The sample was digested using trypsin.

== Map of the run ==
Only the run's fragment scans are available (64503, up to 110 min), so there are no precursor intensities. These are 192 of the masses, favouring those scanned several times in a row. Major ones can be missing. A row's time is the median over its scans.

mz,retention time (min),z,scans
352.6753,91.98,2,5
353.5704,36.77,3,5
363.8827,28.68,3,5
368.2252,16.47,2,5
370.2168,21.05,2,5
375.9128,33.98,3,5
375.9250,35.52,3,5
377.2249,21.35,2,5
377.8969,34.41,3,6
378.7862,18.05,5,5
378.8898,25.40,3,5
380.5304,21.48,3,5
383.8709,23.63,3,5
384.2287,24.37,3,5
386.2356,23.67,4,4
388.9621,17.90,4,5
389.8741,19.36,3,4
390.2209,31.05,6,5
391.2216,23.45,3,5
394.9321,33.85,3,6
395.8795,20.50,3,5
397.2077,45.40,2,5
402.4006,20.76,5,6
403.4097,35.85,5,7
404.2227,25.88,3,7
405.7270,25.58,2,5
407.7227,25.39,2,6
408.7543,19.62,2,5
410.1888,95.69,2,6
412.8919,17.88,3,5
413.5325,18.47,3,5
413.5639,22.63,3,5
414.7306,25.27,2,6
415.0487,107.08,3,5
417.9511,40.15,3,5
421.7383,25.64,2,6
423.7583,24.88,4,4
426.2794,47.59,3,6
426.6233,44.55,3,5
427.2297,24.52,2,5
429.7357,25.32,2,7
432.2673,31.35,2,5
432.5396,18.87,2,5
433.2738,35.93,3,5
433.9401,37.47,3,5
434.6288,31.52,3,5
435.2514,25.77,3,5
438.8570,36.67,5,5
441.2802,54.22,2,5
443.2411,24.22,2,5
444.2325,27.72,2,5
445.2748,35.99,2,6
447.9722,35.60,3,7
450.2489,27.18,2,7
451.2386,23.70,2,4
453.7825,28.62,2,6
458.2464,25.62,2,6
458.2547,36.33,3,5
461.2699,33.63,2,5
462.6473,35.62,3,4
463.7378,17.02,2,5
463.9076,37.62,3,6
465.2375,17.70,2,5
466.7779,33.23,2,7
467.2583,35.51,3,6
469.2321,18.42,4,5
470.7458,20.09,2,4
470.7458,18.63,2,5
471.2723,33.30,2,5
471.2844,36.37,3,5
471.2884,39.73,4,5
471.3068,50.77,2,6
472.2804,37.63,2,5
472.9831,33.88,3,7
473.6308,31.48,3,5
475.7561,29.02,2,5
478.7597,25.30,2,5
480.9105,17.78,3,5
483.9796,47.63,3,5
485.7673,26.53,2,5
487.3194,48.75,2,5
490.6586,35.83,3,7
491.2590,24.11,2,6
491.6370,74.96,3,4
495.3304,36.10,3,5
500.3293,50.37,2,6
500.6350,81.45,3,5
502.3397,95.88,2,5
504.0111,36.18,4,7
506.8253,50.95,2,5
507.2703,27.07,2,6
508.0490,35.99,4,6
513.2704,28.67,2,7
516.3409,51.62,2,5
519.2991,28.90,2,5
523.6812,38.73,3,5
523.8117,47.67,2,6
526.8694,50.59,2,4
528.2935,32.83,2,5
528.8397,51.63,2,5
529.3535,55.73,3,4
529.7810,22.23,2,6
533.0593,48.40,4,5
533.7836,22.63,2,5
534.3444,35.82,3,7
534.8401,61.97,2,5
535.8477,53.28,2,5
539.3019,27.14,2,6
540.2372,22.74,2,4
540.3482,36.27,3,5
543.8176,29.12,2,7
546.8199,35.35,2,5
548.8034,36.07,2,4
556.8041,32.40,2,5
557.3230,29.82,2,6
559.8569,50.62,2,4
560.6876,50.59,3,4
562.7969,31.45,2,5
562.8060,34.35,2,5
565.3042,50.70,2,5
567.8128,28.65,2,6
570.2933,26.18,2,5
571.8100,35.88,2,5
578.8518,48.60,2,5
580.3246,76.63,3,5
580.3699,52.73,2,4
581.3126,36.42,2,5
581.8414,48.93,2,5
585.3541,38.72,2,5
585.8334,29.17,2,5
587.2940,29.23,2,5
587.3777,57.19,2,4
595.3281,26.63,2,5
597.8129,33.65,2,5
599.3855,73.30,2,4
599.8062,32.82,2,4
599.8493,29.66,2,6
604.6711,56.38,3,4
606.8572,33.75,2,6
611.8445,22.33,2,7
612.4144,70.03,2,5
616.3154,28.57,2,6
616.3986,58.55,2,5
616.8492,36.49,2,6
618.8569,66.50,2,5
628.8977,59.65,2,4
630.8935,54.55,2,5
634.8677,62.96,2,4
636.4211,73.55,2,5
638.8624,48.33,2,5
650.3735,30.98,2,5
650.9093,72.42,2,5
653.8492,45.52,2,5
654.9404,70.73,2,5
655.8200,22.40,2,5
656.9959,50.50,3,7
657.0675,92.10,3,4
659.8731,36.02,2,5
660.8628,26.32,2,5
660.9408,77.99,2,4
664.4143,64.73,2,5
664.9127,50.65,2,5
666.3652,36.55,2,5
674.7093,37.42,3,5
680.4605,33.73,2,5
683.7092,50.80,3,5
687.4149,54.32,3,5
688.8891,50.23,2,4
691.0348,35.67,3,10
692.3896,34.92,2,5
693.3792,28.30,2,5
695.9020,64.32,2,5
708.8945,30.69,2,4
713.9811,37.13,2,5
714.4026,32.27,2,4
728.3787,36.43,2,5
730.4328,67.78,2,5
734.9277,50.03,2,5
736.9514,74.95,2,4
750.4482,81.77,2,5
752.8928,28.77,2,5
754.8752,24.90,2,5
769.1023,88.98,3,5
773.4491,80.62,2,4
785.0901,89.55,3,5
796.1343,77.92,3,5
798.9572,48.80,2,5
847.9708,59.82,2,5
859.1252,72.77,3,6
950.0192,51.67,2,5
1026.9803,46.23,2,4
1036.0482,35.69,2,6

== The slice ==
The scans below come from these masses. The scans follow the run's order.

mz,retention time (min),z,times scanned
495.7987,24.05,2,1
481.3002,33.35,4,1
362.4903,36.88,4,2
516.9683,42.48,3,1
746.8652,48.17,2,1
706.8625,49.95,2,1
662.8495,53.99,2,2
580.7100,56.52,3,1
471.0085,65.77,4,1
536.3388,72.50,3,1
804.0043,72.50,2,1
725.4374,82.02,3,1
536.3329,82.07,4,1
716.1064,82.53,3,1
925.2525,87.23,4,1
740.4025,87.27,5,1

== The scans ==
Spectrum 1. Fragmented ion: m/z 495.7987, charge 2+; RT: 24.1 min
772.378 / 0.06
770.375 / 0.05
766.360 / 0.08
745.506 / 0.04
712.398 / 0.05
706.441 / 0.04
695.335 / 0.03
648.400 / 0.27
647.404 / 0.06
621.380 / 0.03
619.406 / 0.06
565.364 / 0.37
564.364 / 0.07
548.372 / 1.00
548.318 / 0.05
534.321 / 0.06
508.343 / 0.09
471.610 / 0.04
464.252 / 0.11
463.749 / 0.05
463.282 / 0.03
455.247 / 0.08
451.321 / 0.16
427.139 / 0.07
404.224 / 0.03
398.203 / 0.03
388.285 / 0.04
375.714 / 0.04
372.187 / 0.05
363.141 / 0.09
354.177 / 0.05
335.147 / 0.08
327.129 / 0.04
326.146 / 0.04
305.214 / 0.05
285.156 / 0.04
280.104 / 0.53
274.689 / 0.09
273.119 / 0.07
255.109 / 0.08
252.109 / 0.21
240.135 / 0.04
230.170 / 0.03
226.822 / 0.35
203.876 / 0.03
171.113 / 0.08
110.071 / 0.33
Interpreted peaks: 451.321: y1 +K[TMTpro]; 548.372: y2 +P; 619.406: y3 +A; 706.441: y4 +S; 171.113: b2 +VA; 285.156: b3 +N; 372.187: b4 +S; 354.177: b4-H2O; 255.109: internal ANS-H2O; 273.119: internal ANS; 305.214: whole tag
ID: VANSAPK[TMTpro] (98%)

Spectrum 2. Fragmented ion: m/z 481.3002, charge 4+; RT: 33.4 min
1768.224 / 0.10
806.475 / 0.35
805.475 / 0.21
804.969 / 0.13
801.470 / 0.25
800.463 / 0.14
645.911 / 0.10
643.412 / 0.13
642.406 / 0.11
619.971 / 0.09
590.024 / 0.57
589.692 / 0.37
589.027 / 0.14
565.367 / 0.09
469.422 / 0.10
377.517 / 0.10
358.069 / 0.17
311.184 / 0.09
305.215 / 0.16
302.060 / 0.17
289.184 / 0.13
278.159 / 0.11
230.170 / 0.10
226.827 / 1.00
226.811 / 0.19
Interpreted peaks: no ion series assigned
ID: unidentified

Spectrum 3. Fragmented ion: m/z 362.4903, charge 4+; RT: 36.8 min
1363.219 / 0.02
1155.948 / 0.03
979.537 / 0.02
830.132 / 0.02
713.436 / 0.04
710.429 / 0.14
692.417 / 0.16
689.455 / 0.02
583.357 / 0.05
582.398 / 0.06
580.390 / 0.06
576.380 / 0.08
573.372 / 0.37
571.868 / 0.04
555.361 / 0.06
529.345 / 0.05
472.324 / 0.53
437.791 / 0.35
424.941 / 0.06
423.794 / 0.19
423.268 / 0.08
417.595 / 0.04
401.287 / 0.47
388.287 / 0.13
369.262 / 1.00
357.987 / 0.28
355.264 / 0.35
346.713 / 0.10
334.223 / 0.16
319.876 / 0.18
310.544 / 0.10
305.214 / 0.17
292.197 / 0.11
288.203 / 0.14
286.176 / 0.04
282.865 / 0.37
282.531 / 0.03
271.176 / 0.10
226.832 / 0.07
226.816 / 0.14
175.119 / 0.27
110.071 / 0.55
Interpreted peaks: 175.119: y1 +R; 288.203: y2 +I; 401.287: y3 +L; 472.324: y4 +A; 573.372: y5 +T; 710.429: y6 +H; 369.262: b1++ +[TMTpro]-K[TMTpro]; 437.791: b2++ +H; 292.197: b2+++; 271.176: y2-NH3; 555.361: y5-H2O; 692.417: y6-H2O; 346.713: y6-H2O++; 357.987: precursor-H2O++++; 286.176: internal TAL; 110.071: H immonium; 305.214: whole tag
ID: [TMTpro]-K[TMTpro]HTALIR (99%)

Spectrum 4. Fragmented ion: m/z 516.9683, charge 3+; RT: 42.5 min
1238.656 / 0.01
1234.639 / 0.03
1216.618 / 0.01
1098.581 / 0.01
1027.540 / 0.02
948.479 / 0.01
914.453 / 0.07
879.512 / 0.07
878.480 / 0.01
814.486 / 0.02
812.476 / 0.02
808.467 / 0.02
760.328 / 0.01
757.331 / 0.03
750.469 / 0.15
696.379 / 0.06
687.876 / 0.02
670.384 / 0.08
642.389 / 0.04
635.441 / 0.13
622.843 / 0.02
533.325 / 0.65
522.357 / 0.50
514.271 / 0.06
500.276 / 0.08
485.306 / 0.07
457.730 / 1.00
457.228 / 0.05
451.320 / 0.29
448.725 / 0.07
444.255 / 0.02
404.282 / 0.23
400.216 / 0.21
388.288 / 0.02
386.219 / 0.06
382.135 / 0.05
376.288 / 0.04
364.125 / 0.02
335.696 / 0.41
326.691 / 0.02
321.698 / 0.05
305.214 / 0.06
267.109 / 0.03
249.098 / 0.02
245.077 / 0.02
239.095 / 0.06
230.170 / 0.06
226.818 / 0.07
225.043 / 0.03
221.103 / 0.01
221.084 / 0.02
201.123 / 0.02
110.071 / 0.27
Interpreted peaks: 451.320: y1 +K[TMTpro]; 522.357: y2 +A; 635.441: y3 +I; 750.469: y4 +D; 879.512: y5 +E; 404.282: b1 +[TMTpro]-V; 533.325: b2 +E; 670.384: b3 +H; 335.696: b3++; 400.216: b4++ +E; 914.453: b5 +D; 457.730: b5++; 1027.540: b6 +I; 514.271: b6++; 1098.581: b7 +A; 500.276: y6-NH3++; 326.691: b3-H2O++; 448.725: b5-H2O++; 376.288: a1; 642.389: a3; 245.077: internal ED; 249.098: internal EH-H2O; 267.109: internal EH; 364.125: internal HED-H2O; 382.135: internal HED; 110.071: H immonium; 305.214: whole tag
ID: [TMTpro]-VEHEDIAK[TMTpro] (99%)

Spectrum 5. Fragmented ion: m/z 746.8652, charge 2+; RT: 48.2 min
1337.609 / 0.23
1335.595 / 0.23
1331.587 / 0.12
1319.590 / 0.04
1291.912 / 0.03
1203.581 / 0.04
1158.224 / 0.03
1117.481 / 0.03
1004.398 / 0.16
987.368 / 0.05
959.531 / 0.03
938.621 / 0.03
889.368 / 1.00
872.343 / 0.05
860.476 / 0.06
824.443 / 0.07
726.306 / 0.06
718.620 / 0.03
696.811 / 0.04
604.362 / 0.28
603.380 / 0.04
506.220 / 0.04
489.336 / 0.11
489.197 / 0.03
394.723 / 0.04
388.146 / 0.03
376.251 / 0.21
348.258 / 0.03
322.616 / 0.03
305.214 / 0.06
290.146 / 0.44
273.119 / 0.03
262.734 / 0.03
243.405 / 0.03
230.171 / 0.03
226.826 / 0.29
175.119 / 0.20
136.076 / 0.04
Interpreted peaks: 175.119: y1 +R; 290.146: y2 +D; 506.220: y4 +TD; 726.306: y6 +GY; 889.368: y7 +Y; 1004.398: y8 +N[Deamidated]; 1117.481: y9 +I; 376.251: b1 +[TMTpro]-A; 489.336: b2 +I; 604.362: b3 +N[Deamidated]; 824.443: b5 +YG; 1203.581: b8 +YTD; 273.119: y2-NH3; 388.146: y3-NH3; 489.197: y4-NH3; 872.343: y7-NH3; 987.368: y8-NH3; 348.258: a1; 136.076: Y immonium; 305.214: whole tag
ID: [TMTpro]-AIN[Deamidated]YGYTDDR (99%)

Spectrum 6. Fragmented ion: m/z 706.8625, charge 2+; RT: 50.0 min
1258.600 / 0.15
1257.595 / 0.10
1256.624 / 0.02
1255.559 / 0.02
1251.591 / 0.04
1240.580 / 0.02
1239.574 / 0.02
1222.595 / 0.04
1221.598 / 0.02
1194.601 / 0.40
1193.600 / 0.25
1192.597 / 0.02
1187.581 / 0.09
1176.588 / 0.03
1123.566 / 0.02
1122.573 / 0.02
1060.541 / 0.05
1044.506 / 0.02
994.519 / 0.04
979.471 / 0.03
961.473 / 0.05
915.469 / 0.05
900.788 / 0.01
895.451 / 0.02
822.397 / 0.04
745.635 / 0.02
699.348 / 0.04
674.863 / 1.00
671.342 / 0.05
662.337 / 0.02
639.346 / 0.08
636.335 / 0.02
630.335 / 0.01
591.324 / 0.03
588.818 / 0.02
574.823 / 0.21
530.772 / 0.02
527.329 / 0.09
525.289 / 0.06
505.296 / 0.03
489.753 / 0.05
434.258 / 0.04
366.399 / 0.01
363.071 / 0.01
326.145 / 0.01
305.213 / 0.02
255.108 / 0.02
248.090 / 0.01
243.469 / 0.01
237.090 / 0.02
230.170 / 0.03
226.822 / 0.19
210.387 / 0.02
Interpreted peaks: 237.090: y2 +M[Oxidation]A; 591.324: y5 +RVV; 979.471: y9; 434.258: b1 +[TMTpro]-E; 505.296: b2 +A; 636.335: b3 +M; 822.397: b5 +AD; 489.753: b6++ +R; 588.818: b8++ +VV; 662.337: b9++ +M[Oxidation]; 527.329: y5-CH4SO; 915.469: y9-CH4SO; 961.473: b6-NH3; 1060.541: b7-NH3; 530.772: b7-NH3++; 674.863: precursor-CH4SO++; 305.213: whole tag
ID: [TMTpro]-EAMADRVVM[Oxidation]A (90%)

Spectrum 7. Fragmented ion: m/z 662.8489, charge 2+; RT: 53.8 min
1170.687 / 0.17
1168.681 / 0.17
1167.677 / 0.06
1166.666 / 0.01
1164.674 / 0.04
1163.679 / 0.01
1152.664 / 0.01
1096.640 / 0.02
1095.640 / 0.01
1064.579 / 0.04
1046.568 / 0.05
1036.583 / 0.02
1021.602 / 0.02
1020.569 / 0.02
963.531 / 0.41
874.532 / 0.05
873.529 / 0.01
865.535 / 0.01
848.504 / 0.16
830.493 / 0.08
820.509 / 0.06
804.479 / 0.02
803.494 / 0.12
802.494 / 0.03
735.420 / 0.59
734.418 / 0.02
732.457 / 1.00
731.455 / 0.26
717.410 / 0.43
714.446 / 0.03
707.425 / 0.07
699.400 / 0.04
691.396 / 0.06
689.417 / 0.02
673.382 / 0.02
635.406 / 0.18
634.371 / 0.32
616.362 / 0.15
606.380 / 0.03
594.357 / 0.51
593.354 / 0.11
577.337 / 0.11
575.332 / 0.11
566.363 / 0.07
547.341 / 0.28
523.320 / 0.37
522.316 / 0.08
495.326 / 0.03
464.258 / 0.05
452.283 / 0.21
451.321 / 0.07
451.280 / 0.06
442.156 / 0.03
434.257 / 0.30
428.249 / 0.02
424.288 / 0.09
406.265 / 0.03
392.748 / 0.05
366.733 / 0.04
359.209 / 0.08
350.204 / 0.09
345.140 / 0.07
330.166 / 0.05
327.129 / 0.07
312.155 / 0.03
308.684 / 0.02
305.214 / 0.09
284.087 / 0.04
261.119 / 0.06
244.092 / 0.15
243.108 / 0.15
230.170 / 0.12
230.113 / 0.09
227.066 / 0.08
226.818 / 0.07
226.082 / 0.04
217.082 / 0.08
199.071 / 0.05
Interpreted peaks: 261.119: y2 +QN; 434.257: b1 +[TMTpro]-E; 547.341: b2 +L; 634.371: b3 +S; 735.420: b4 +T; 848.504: b5 +L; 963.531: b6 +D; 1064.579: b7 +T; 243.108: y2-H2O; 244.092: y2-NH3; 345.140: y3-NH3; 616.362: b3-H2O; 717.410: b4-H2O; 830.493: b5-H2O; 1046.568: b7-H2O; 406.265: a1; 606.380: a3; 707.425: a4; 820.509: a5; 1036.583: a7; 312.155: internal TLD-H2O; 330.166: internal TLD; 305.214: whole tag
ID: [TMTpro]-ELSTLDTQN (99%)
Probably mixed in: [TMTpro]-FAAPPSK[TMTpro] (2+), giving 451.321: y1; 523.320: b2; 594.357: b3; 635.406: y3; 732.457: y4; 803.494: y5; 874.532: y6

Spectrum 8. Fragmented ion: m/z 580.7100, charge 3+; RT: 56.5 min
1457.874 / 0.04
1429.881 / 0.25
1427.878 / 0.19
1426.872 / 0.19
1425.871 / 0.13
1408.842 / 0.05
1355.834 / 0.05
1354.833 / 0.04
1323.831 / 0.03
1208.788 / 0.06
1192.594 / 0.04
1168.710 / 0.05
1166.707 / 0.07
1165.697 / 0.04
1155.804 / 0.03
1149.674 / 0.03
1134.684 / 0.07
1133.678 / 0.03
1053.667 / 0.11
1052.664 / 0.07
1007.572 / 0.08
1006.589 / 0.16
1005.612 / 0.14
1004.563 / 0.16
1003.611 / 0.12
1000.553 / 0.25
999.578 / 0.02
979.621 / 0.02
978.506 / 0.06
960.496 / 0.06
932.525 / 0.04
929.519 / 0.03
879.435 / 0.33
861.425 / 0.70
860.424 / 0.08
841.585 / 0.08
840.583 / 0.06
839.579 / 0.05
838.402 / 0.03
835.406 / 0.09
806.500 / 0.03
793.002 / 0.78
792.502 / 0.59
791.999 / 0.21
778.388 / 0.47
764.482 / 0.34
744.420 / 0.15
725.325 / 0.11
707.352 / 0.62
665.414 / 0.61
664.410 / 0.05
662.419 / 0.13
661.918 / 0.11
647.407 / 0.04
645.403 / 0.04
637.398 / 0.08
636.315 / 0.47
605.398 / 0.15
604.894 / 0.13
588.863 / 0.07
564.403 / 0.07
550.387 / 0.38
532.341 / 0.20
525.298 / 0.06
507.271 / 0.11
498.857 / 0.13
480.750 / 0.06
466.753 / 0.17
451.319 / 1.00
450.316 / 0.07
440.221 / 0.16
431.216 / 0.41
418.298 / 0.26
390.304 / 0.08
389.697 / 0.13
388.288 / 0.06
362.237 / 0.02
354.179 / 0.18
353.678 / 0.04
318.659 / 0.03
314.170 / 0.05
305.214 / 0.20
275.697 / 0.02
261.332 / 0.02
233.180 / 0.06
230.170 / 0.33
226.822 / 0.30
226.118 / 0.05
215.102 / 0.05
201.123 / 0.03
Interpreted peaks: 451.319: y1 +K[TMTpro]; 564.403: y2 +I; 498.857: y3++ +K[TMTpro]; 1208.788: y5 +PD; 604.894: y5++; 661.918: y6++ +N; 418.298: b1 +[TMTpro]-I; 532.341: b2 +N; 744.420: b4 +PD; 588.863: b5++ +K[TMTpro]; 645.403: b6++ +I; 390.304: a1; 305.214: whole tag; 605.398: y5++ isotope; 662.419: y6++ isotope
ID: [TMTpro]-INPDK[TMTpro]IK[TMTpro] (95%)
Probably mixed in: [TMTpro]-SDEAATVVDVK[TMTpro] (3+), giving 507.271: b2; 550.387: y2; 636.315: b3; 665.414: y3; 707.352: b4; 764.482: y4; 778.388: b5; 879.435: b6; 978.506: b7; 1192.594: b9

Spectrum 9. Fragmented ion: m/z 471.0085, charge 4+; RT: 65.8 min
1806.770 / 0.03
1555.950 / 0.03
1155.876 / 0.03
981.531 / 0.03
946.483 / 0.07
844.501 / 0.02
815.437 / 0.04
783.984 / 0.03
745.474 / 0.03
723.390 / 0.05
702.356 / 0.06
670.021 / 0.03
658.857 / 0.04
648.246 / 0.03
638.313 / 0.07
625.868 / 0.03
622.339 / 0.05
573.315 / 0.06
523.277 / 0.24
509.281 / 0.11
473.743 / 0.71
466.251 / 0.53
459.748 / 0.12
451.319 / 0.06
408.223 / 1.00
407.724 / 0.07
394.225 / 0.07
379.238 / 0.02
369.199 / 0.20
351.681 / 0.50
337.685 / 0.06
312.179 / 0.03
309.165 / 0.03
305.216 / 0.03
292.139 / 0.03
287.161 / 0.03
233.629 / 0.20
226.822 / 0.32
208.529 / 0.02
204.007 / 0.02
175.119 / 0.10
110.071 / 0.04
Interpreted peaks: 175.119: y1 +R; 312.179: y2 +H; 369.199: y3 +G; 466.251: y4 +P; 233.629: y4++; 622.339: y6 +GV; 723.390: y7 +T; 573.315: b2 +[TMTpro]-MH; 287.161: b2++; 702.356: b3 +E; 351.681: b3++; 815.437: b4 +L; 408.223: b4++; 946.483: b5 +M; 473.743: b5++; 523.277: b6++ +V; 658.857: b9++ +ITG; 292.139: internal PGH; 110.071: H immonium; 305.216: whole tag
ID: [TMTpro]-MHELMVITGVPGHR (99%)

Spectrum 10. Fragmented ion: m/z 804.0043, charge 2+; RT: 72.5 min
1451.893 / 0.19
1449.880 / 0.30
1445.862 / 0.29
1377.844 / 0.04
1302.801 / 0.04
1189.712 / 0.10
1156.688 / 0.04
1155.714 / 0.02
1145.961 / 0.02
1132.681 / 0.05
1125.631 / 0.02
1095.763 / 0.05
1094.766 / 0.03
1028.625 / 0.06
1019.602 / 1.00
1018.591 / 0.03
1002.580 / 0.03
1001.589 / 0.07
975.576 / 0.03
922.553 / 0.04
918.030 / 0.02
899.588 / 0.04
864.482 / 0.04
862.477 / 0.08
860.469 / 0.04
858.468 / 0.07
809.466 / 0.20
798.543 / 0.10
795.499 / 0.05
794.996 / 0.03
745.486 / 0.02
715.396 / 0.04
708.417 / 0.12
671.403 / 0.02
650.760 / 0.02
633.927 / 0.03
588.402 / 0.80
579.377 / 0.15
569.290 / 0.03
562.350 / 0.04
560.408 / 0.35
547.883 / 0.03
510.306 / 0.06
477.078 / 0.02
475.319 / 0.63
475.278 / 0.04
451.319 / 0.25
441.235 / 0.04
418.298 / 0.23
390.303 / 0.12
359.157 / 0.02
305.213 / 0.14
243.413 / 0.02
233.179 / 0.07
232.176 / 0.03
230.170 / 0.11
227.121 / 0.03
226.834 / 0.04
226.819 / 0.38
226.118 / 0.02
Interpreted peaks: 451.319: y1 +K[TMTpro]; 579.377: y2 +Q; 708.417: y3 +E; 809.466: y4 +T; 922.553: y5 +L; 1019.602: y6 +P; 510.306: y6++; 1132.681: y7 +I; 1189.712: y8 +G; 418.298: b1 +[TMTpro]-L; 475.319: b2 +G; 588.402: b3 +I; 798.543: b5 +PL; 899.588: b6 +T; 1028.625: b7 +E; 1156.688: b8 +Q; 562.350: y2-NH3; 1001.589: y6-H2O; 1002.580: y6-NH3; 390.303: a1; 560.408: a3; 794.996: precursor-H2O++; 359.157: internal TEQ; 441.235: internal PLTE; 569.290: internal PLTEQ; 305.213: whole tag; 795.499: precursor-H2O++ isotope
ID: [TMTpro]-LGIPLTEQK[TMTpro] (99%)

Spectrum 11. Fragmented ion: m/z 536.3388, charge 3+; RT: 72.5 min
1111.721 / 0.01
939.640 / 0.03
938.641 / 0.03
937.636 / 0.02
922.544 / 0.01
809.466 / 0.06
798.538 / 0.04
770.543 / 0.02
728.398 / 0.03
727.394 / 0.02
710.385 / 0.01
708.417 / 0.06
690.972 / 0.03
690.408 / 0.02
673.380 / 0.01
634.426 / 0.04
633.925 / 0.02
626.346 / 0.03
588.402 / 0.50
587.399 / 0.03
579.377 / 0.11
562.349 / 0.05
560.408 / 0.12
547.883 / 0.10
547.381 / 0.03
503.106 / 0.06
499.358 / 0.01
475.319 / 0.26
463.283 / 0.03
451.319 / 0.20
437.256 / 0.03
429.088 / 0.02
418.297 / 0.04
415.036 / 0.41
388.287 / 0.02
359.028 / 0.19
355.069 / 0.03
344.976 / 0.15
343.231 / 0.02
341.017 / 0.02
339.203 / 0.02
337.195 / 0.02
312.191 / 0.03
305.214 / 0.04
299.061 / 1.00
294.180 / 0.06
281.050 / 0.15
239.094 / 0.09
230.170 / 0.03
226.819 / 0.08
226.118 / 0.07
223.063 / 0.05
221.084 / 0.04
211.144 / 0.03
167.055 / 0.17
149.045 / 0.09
Same neutral mass as scan 10, at another charge and at about the same time. The peaks in common include scan 10's b2, b3, b5, y1, y2, y3, y4 and y5.
Interpreted peaks: 451.319: y1 +K[TMTpro]; 579.377: y2 +Q; 708.417: y3 +E; 809.466: y4 +T; 922.544: y5 +L; 418.297: b1 +[TMTpro]-L; 475.319: b2 +G; 588.402: b3 +I; 798.538: b5 +PL; 562.349: y2-NH3; 690.408: y3-H2O; 560.408: a3; 770.543: a5; 294.180: internal PLT-H2O; 312.191: internal PLT; 305.214: whole tag
ID: [TMTpro]-LGIPLTEQK[TMTpro] (99%)

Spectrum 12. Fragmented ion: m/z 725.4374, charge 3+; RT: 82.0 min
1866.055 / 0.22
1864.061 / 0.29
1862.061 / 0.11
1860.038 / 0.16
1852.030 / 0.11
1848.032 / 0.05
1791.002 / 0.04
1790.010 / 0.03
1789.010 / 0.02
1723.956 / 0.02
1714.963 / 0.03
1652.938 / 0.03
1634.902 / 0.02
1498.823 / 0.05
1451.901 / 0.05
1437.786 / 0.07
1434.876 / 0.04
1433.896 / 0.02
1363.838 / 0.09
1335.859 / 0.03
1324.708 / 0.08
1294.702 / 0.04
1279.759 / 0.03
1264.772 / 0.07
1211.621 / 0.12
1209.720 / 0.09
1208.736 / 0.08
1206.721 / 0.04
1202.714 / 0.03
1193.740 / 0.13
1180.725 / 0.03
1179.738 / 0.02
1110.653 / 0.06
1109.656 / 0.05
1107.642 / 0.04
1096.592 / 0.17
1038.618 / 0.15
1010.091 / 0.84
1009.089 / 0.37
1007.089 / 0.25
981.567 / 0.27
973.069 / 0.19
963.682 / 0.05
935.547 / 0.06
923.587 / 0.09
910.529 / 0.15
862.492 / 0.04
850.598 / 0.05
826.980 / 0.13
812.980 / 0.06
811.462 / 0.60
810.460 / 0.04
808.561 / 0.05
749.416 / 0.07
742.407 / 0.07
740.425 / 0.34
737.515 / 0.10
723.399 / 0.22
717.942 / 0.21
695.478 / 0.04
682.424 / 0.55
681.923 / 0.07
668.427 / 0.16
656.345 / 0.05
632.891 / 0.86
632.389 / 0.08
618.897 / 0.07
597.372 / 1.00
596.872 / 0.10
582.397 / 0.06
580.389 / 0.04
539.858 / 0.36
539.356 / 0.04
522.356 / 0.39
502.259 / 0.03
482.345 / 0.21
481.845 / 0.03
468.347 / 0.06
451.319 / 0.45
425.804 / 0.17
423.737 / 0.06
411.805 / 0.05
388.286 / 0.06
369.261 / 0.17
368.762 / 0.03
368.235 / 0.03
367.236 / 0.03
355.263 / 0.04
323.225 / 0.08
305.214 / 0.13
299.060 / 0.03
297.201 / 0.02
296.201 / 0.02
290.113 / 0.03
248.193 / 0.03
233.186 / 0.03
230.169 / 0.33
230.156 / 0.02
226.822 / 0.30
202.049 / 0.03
Interpreted peaks: 451.319: y1 +K[TMTpro]; 522.356: y2 +A; 740.425: y3 +W[Dioxidation]; 811.462: y4 +A; 910.529: y5 +V; 981.567: y6 +A; 1096.592: y7 +D; 1211.621: y8 +D; 1324.708: y9 +I; 1437.786: y10 +L; 737.515: b1 +[TMTpro]-K[TMTpro]; 369.261: b1++; 850.598: b2 +L; 425.804: b2++; 963.682: b3 +I; 482.345: b3++; 539.858: b4++ +D; 1193.740: b5 +D; 597.372: b5++; 1264.772: b6 +A; 632.891: b6++; 1363.838: b7 +V; 682.424: b7++; 1434.876: b8 +A; 717.942: b8++; 1652.938: b9 +W[Dioxidation]; 826.980: b9++; 862.492: b10++ +A; 723.399: y3-NH3; 290.113: internal AW[Dioxidation]; 305.214: whole tag
ID: [TMTpro]-K[TMTpro]LIDDAVAW[Dioxidation]AK[TMTpro] (90%)

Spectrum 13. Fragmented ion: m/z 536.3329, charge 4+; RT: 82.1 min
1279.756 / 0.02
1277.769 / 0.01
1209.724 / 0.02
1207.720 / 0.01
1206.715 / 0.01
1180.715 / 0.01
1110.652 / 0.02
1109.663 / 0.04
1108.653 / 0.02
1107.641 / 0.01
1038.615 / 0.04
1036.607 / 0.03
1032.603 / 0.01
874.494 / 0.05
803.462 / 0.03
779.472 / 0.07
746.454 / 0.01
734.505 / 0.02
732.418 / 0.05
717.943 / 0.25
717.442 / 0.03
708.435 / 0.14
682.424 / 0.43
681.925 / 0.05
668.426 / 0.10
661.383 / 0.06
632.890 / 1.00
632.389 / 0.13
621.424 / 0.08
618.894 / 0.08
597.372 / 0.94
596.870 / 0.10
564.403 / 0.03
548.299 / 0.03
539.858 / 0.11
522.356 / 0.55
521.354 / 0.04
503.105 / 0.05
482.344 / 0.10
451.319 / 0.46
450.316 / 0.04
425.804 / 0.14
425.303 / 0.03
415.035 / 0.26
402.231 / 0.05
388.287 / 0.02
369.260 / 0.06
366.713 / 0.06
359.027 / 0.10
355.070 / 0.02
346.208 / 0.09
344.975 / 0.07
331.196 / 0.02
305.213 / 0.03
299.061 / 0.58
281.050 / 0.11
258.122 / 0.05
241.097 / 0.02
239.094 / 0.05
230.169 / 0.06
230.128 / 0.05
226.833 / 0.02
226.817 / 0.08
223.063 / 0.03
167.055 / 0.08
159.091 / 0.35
Compared with scan 12, this peptide measures about 31.99 Da lighter. Shared peaks include that scan's b3++, b4++, b5++, b6++, b7++, b8++, y1 and y2. Moved by the same mass: scan 12's y3 to 708.435, y4 to 779.472.
Interpreted peaks: 451.319: y1 +K[TMTpro]; 522.356: y2 +A; 708.435: y3 +W; 779.472: y4 +A; 369.260: b1++ +[TMTpro]-K[TMTpro]; 425.804: b2++ +L; 482.344: b3++ +I; 539.858: b4++ +D; 597.372: b5++ +D; 632.890: b6++ +A; 682.424: b7++ +V; 717.943: b8++ +A; 346.208: y3-NH3++; 230.128: internal AW-CO; 258.122: internal AW; 159.091: W immonium; 305.213: whole tag
ID: [TMTpro]-K[TMTpro]LIDDAVAWAK[TMTpro] (99%)
Probably mixed in: [TMTpro]-AGDIAAAIGLK[TMTpro] (3+), giving 548.299: b3; 564.403: y2; 621.424: y3; 661.383: b4; 732.418: b5; 734.505: y4; 803.462: b6; 874.494: b7

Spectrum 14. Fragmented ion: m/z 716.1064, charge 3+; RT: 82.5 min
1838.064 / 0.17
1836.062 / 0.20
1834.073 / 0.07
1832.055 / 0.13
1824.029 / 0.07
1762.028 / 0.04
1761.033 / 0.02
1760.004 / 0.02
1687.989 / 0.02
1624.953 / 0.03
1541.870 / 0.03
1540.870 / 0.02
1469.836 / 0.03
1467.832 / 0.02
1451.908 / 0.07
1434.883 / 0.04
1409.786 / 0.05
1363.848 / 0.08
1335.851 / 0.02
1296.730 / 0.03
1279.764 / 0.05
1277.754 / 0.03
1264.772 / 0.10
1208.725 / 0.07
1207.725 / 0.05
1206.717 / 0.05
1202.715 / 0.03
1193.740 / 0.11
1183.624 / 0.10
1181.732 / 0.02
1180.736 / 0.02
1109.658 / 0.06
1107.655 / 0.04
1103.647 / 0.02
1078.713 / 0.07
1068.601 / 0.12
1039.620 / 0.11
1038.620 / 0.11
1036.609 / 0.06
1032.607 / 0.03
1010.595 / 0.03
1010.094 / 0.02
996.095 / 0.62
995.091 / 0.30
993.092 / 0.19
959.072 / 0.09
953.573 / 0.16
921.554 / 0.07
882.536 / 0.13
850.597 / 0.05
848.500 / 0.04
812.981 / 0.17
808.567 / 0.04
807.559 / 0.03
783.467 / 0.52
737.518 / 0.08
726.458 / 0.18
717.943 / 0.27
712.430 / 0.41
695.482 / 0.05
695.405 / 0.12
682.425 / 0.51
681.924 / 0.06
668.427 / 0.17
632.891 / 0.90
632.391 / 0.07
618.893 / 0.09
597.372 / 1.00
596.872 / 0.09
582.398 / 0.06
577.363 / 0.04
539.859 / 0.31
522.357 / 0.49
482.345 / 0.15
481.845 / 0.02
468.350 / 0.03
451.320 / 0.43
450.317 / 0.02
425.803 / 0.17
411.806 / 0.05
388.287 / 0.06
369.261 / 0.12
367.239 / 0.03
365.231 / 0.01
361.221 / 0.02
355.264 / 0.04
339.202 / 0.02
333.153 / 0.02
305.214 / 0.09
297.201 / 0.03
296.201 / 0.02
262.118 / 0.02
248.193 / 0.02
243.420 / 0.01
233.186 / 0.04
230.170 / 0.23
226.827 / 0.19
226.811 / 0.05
Relative to scan 13, this peptide measures about 3.99 Da heavier. Shared peaks include scan 13's b3++, b4++, b5++, b6++, b7++, b8++, y1 and y2. Shifted by that mass: scan 13's y3 to 712.430, y4 to 783.467.
Interpreted peaks: 451.320: y1 +K[TMTpro]; 522.357: y2 +A; 712.430: y3 +W[Trp->Kynurenin]; 783.467: y4 +A; 882.536: y5 +V; 953.573: y6 +A; 1068.601: y7 +D; 1183.624: y8 +D; 1409.786: y10 +LI; 737.518: b1 +[TMTpro]-K[TMTpro]; 369.261: b1++; 850.597: b2 +L; 425.803: b2++; 482.345: b3++ +I; 1078.713: b4 +D; 539.859: b4++; 1193.740: b5 +D; 597.372: b5++; 1264.772: b6 +A; 632.891: b6++; 1363.848: b7 +V; 682.425: b7++; 1434.883: b8 +A; 717.943: b8++; 1624.953: b9 +W[Trp->Kynurenin]; 812.981: b9++; 848.500: b10++ +A; 695.405: y3-NH3; 1335.851: a7; 262.118: internal AW[Trp->Kynurenin]; 333.153: internal AW[Trp->Kynurenin]A; 305.214: whole tag
ID: [TMTpro]-K[TMTpro]LIDDAVAW[Trp->Kynurenin]AK[TMTpro] (90%)

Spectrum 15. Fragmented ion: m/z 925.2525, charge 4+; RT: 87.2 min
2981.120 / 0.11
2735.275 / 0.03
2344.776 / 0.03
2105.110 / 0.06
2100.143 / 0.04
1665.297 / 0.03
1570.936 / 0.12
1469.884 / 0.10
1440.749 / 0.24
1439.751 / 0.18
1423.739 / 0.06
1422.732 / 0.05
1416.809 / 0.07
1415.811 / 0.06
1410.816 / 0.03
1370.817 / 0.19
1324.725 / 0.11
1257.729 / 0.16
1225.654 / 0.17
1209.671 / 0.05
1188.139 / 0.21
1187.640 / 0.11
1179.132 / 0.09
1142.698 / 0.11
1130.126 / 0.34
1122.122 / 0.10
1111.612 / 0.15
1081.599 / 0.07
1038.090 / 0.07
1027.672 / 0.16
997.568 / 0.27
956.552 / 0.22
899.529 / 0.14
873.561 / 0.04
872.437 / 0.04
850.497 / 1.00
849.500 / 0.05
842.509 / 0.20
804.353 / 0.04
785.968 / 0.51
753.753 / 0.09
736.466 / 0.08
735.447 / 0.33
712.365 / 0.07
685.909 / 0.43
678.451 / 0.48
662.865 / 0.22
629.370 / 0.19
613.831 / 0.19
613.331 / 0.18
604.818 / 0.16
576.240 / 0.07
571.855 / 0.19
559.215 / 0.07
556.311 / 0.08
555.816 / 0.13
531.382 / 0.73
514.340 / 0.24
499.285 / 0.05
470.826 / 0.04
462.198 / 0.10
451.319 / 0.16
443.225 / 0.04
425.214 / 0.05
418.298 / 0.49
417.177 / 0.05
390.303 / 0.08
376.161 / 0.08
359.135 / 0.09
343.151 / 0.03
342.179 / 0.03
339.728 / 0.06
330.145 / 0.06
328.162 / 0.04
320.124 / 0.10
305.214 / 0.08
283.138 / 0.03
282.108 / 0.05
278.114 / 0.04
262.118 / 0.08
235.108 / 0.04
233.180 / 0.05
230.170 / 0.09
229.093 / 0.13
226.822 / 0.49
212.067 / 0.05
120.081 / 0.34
Interpreted peaks: 451.319: y1 +K[TMTpro]; 470.826: y3++ +GK[TMTpro]; 1027.672: y4 +S; 514.340: y4++; 1142.698: y5 +D; 571.855: y5++; 1257.729: y6 +D; 629.370: y6++; 1370.817: y7 +L; 685.909: y7++; 1469.884: y8 +V; 735.447: y8++; 1570.936: y9 +T; 785.968: y9++; 842.509: y10++ +L; 899.529: y11++ +N; 956.552: y12++ +N; 1038.090: y13++ +Y; 1081.599: y14++ +S; 1130.126: y15++ +P; 753.753: y15+++; 1187.640: y16++ +D; 418.298: b1 +[TMTpro]-I; 531.382: b2 +L; 678.451: b3 +F; 850.497: b5 +GD; 997.568: b6 +F; 1111.612: b7 +N; 1225.654: b8 +N; 1324.725: b9 +V; 1439.751: b10 +D; 1179.132: y16-NH3++; 1422.732: b10-NH3; 390.303: a1; 229.093: internal NN; 262.118: internal FN; 278.114: internal YN; 320.124: internal FGD; 328.162: internal NNV; 342.179: internal NNL; 376.161: internal FNN; 443.225: internal NNLT; 462.198: internal PSYN; 576.240: internal PSYNN; 120.081: F immonium; 305.214: whole tag; 1188.139: y16++ isotope; 1423.739: b10-NH3 isotope; 1440.749: b10 isotope
ID: [TMTpro]-ILFGDFNNVDPSYNNLTVLDDSGK[TMTpro]K[TMTpro] (99%)

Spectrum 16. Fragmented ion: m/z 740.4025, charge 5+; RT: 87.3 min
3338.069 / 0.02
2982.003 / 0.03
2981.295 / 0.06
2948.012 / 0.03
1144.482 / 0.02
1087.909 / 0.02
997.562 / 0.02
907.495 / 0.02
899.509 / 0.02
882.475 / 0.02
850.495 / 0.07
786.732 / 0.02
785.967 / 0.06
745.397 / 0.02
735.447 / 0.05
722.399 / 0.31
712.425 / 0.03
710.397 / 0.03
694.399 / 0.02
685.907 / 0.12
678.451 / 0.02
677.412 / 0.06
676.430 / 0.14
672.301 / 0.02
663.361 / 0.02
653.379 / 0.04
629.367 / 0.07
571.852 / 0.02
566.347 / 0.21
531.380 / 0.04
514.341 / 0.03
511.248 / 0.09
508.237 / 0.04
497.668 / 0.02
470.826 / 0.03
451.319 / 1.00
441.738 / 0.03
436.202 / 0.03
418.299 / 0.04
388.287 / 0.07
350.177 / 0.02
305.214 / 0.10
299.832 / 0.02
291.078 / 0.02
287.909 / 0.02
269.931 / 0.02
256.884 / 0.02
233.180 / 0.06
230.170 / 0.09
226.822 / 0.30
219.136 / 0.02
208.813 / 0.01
Same neutral mass as scan 15, at another charge and at about the same time. The peaks in common include scan 15's y1, y3++, y4++, y5++, y6++, y7++, y8++ and y9++.
Interpreted peaks: 451.319: y1 +K[TMTpro]; 470.826: y3++ +GK[TMTpro]; 514.341: y4++ +S; 571.852: y5++ +D; 629.367: y6++ +D; 685.907: y7++ +L; 735.447: y8++ +V; 785.967: y9++ +T; 418.299: b1 +[TMTpro]-I; 531.380: b2 +L; 678.451: b3 +F; 850.495: b5 +GD; 997.562: b6 +F; 305.214: whole tag
ID: [TMTpro]-ILFGDFNNVDPSYNNLTVLDDSGK[TMTpro]K[TMTpro] (99%)

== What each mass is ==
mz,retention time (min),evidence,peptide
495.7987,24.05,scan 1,VANSAPK[TMTpro]
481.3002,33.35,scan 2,unknown
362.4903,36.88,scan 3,[TMTpro]-K[TMTpro]HTALIR
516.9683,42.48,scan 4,[TMTpro]-VEHEDIAK[TMTpro]
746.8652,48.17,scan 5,[TMTpro]-AIN[Deamidated]YGYTDDR
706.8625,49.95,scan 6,[TMTpro]-EAMADRVVM[Oxidation]A
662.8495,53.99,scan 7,[TMTpro]-ELSTLDTQN
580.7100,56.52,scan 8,[TMTpro]-INPDK[TMTpro]IK[TMTpro]
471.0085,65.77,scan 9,[TMTpro]-MHELMVITGVPGHR
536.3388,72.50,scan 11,[TMTpro]-LGIPLTEQK[TMTpro]
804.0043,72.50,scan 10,[TMTpro]-LGIPLTEQK[TMTpro]
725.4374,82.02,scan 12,[TMTpro]-K[TMTpro]LIDDAVAW[Dioxidation]AK[TMTpro]
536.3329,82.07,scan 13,[TMTpro]-K[TMTpro]LIDDAVAWAK[TMTpro]
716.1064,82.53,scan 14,[TMTpro]-K[TMTpro]LIDDAVAW[Trp->Kynurenin]AK[TMTpro]
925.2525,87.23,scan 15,[TMTpro]-ILFGDFNNVDPSYNNLTVLDDSGK[TMTpro]K[TMTpro]
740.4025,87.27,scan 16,[TMTpro]-ILFGDFNNVDPSYNNLTVLDDSGK[TMTpro]K[TMTpro]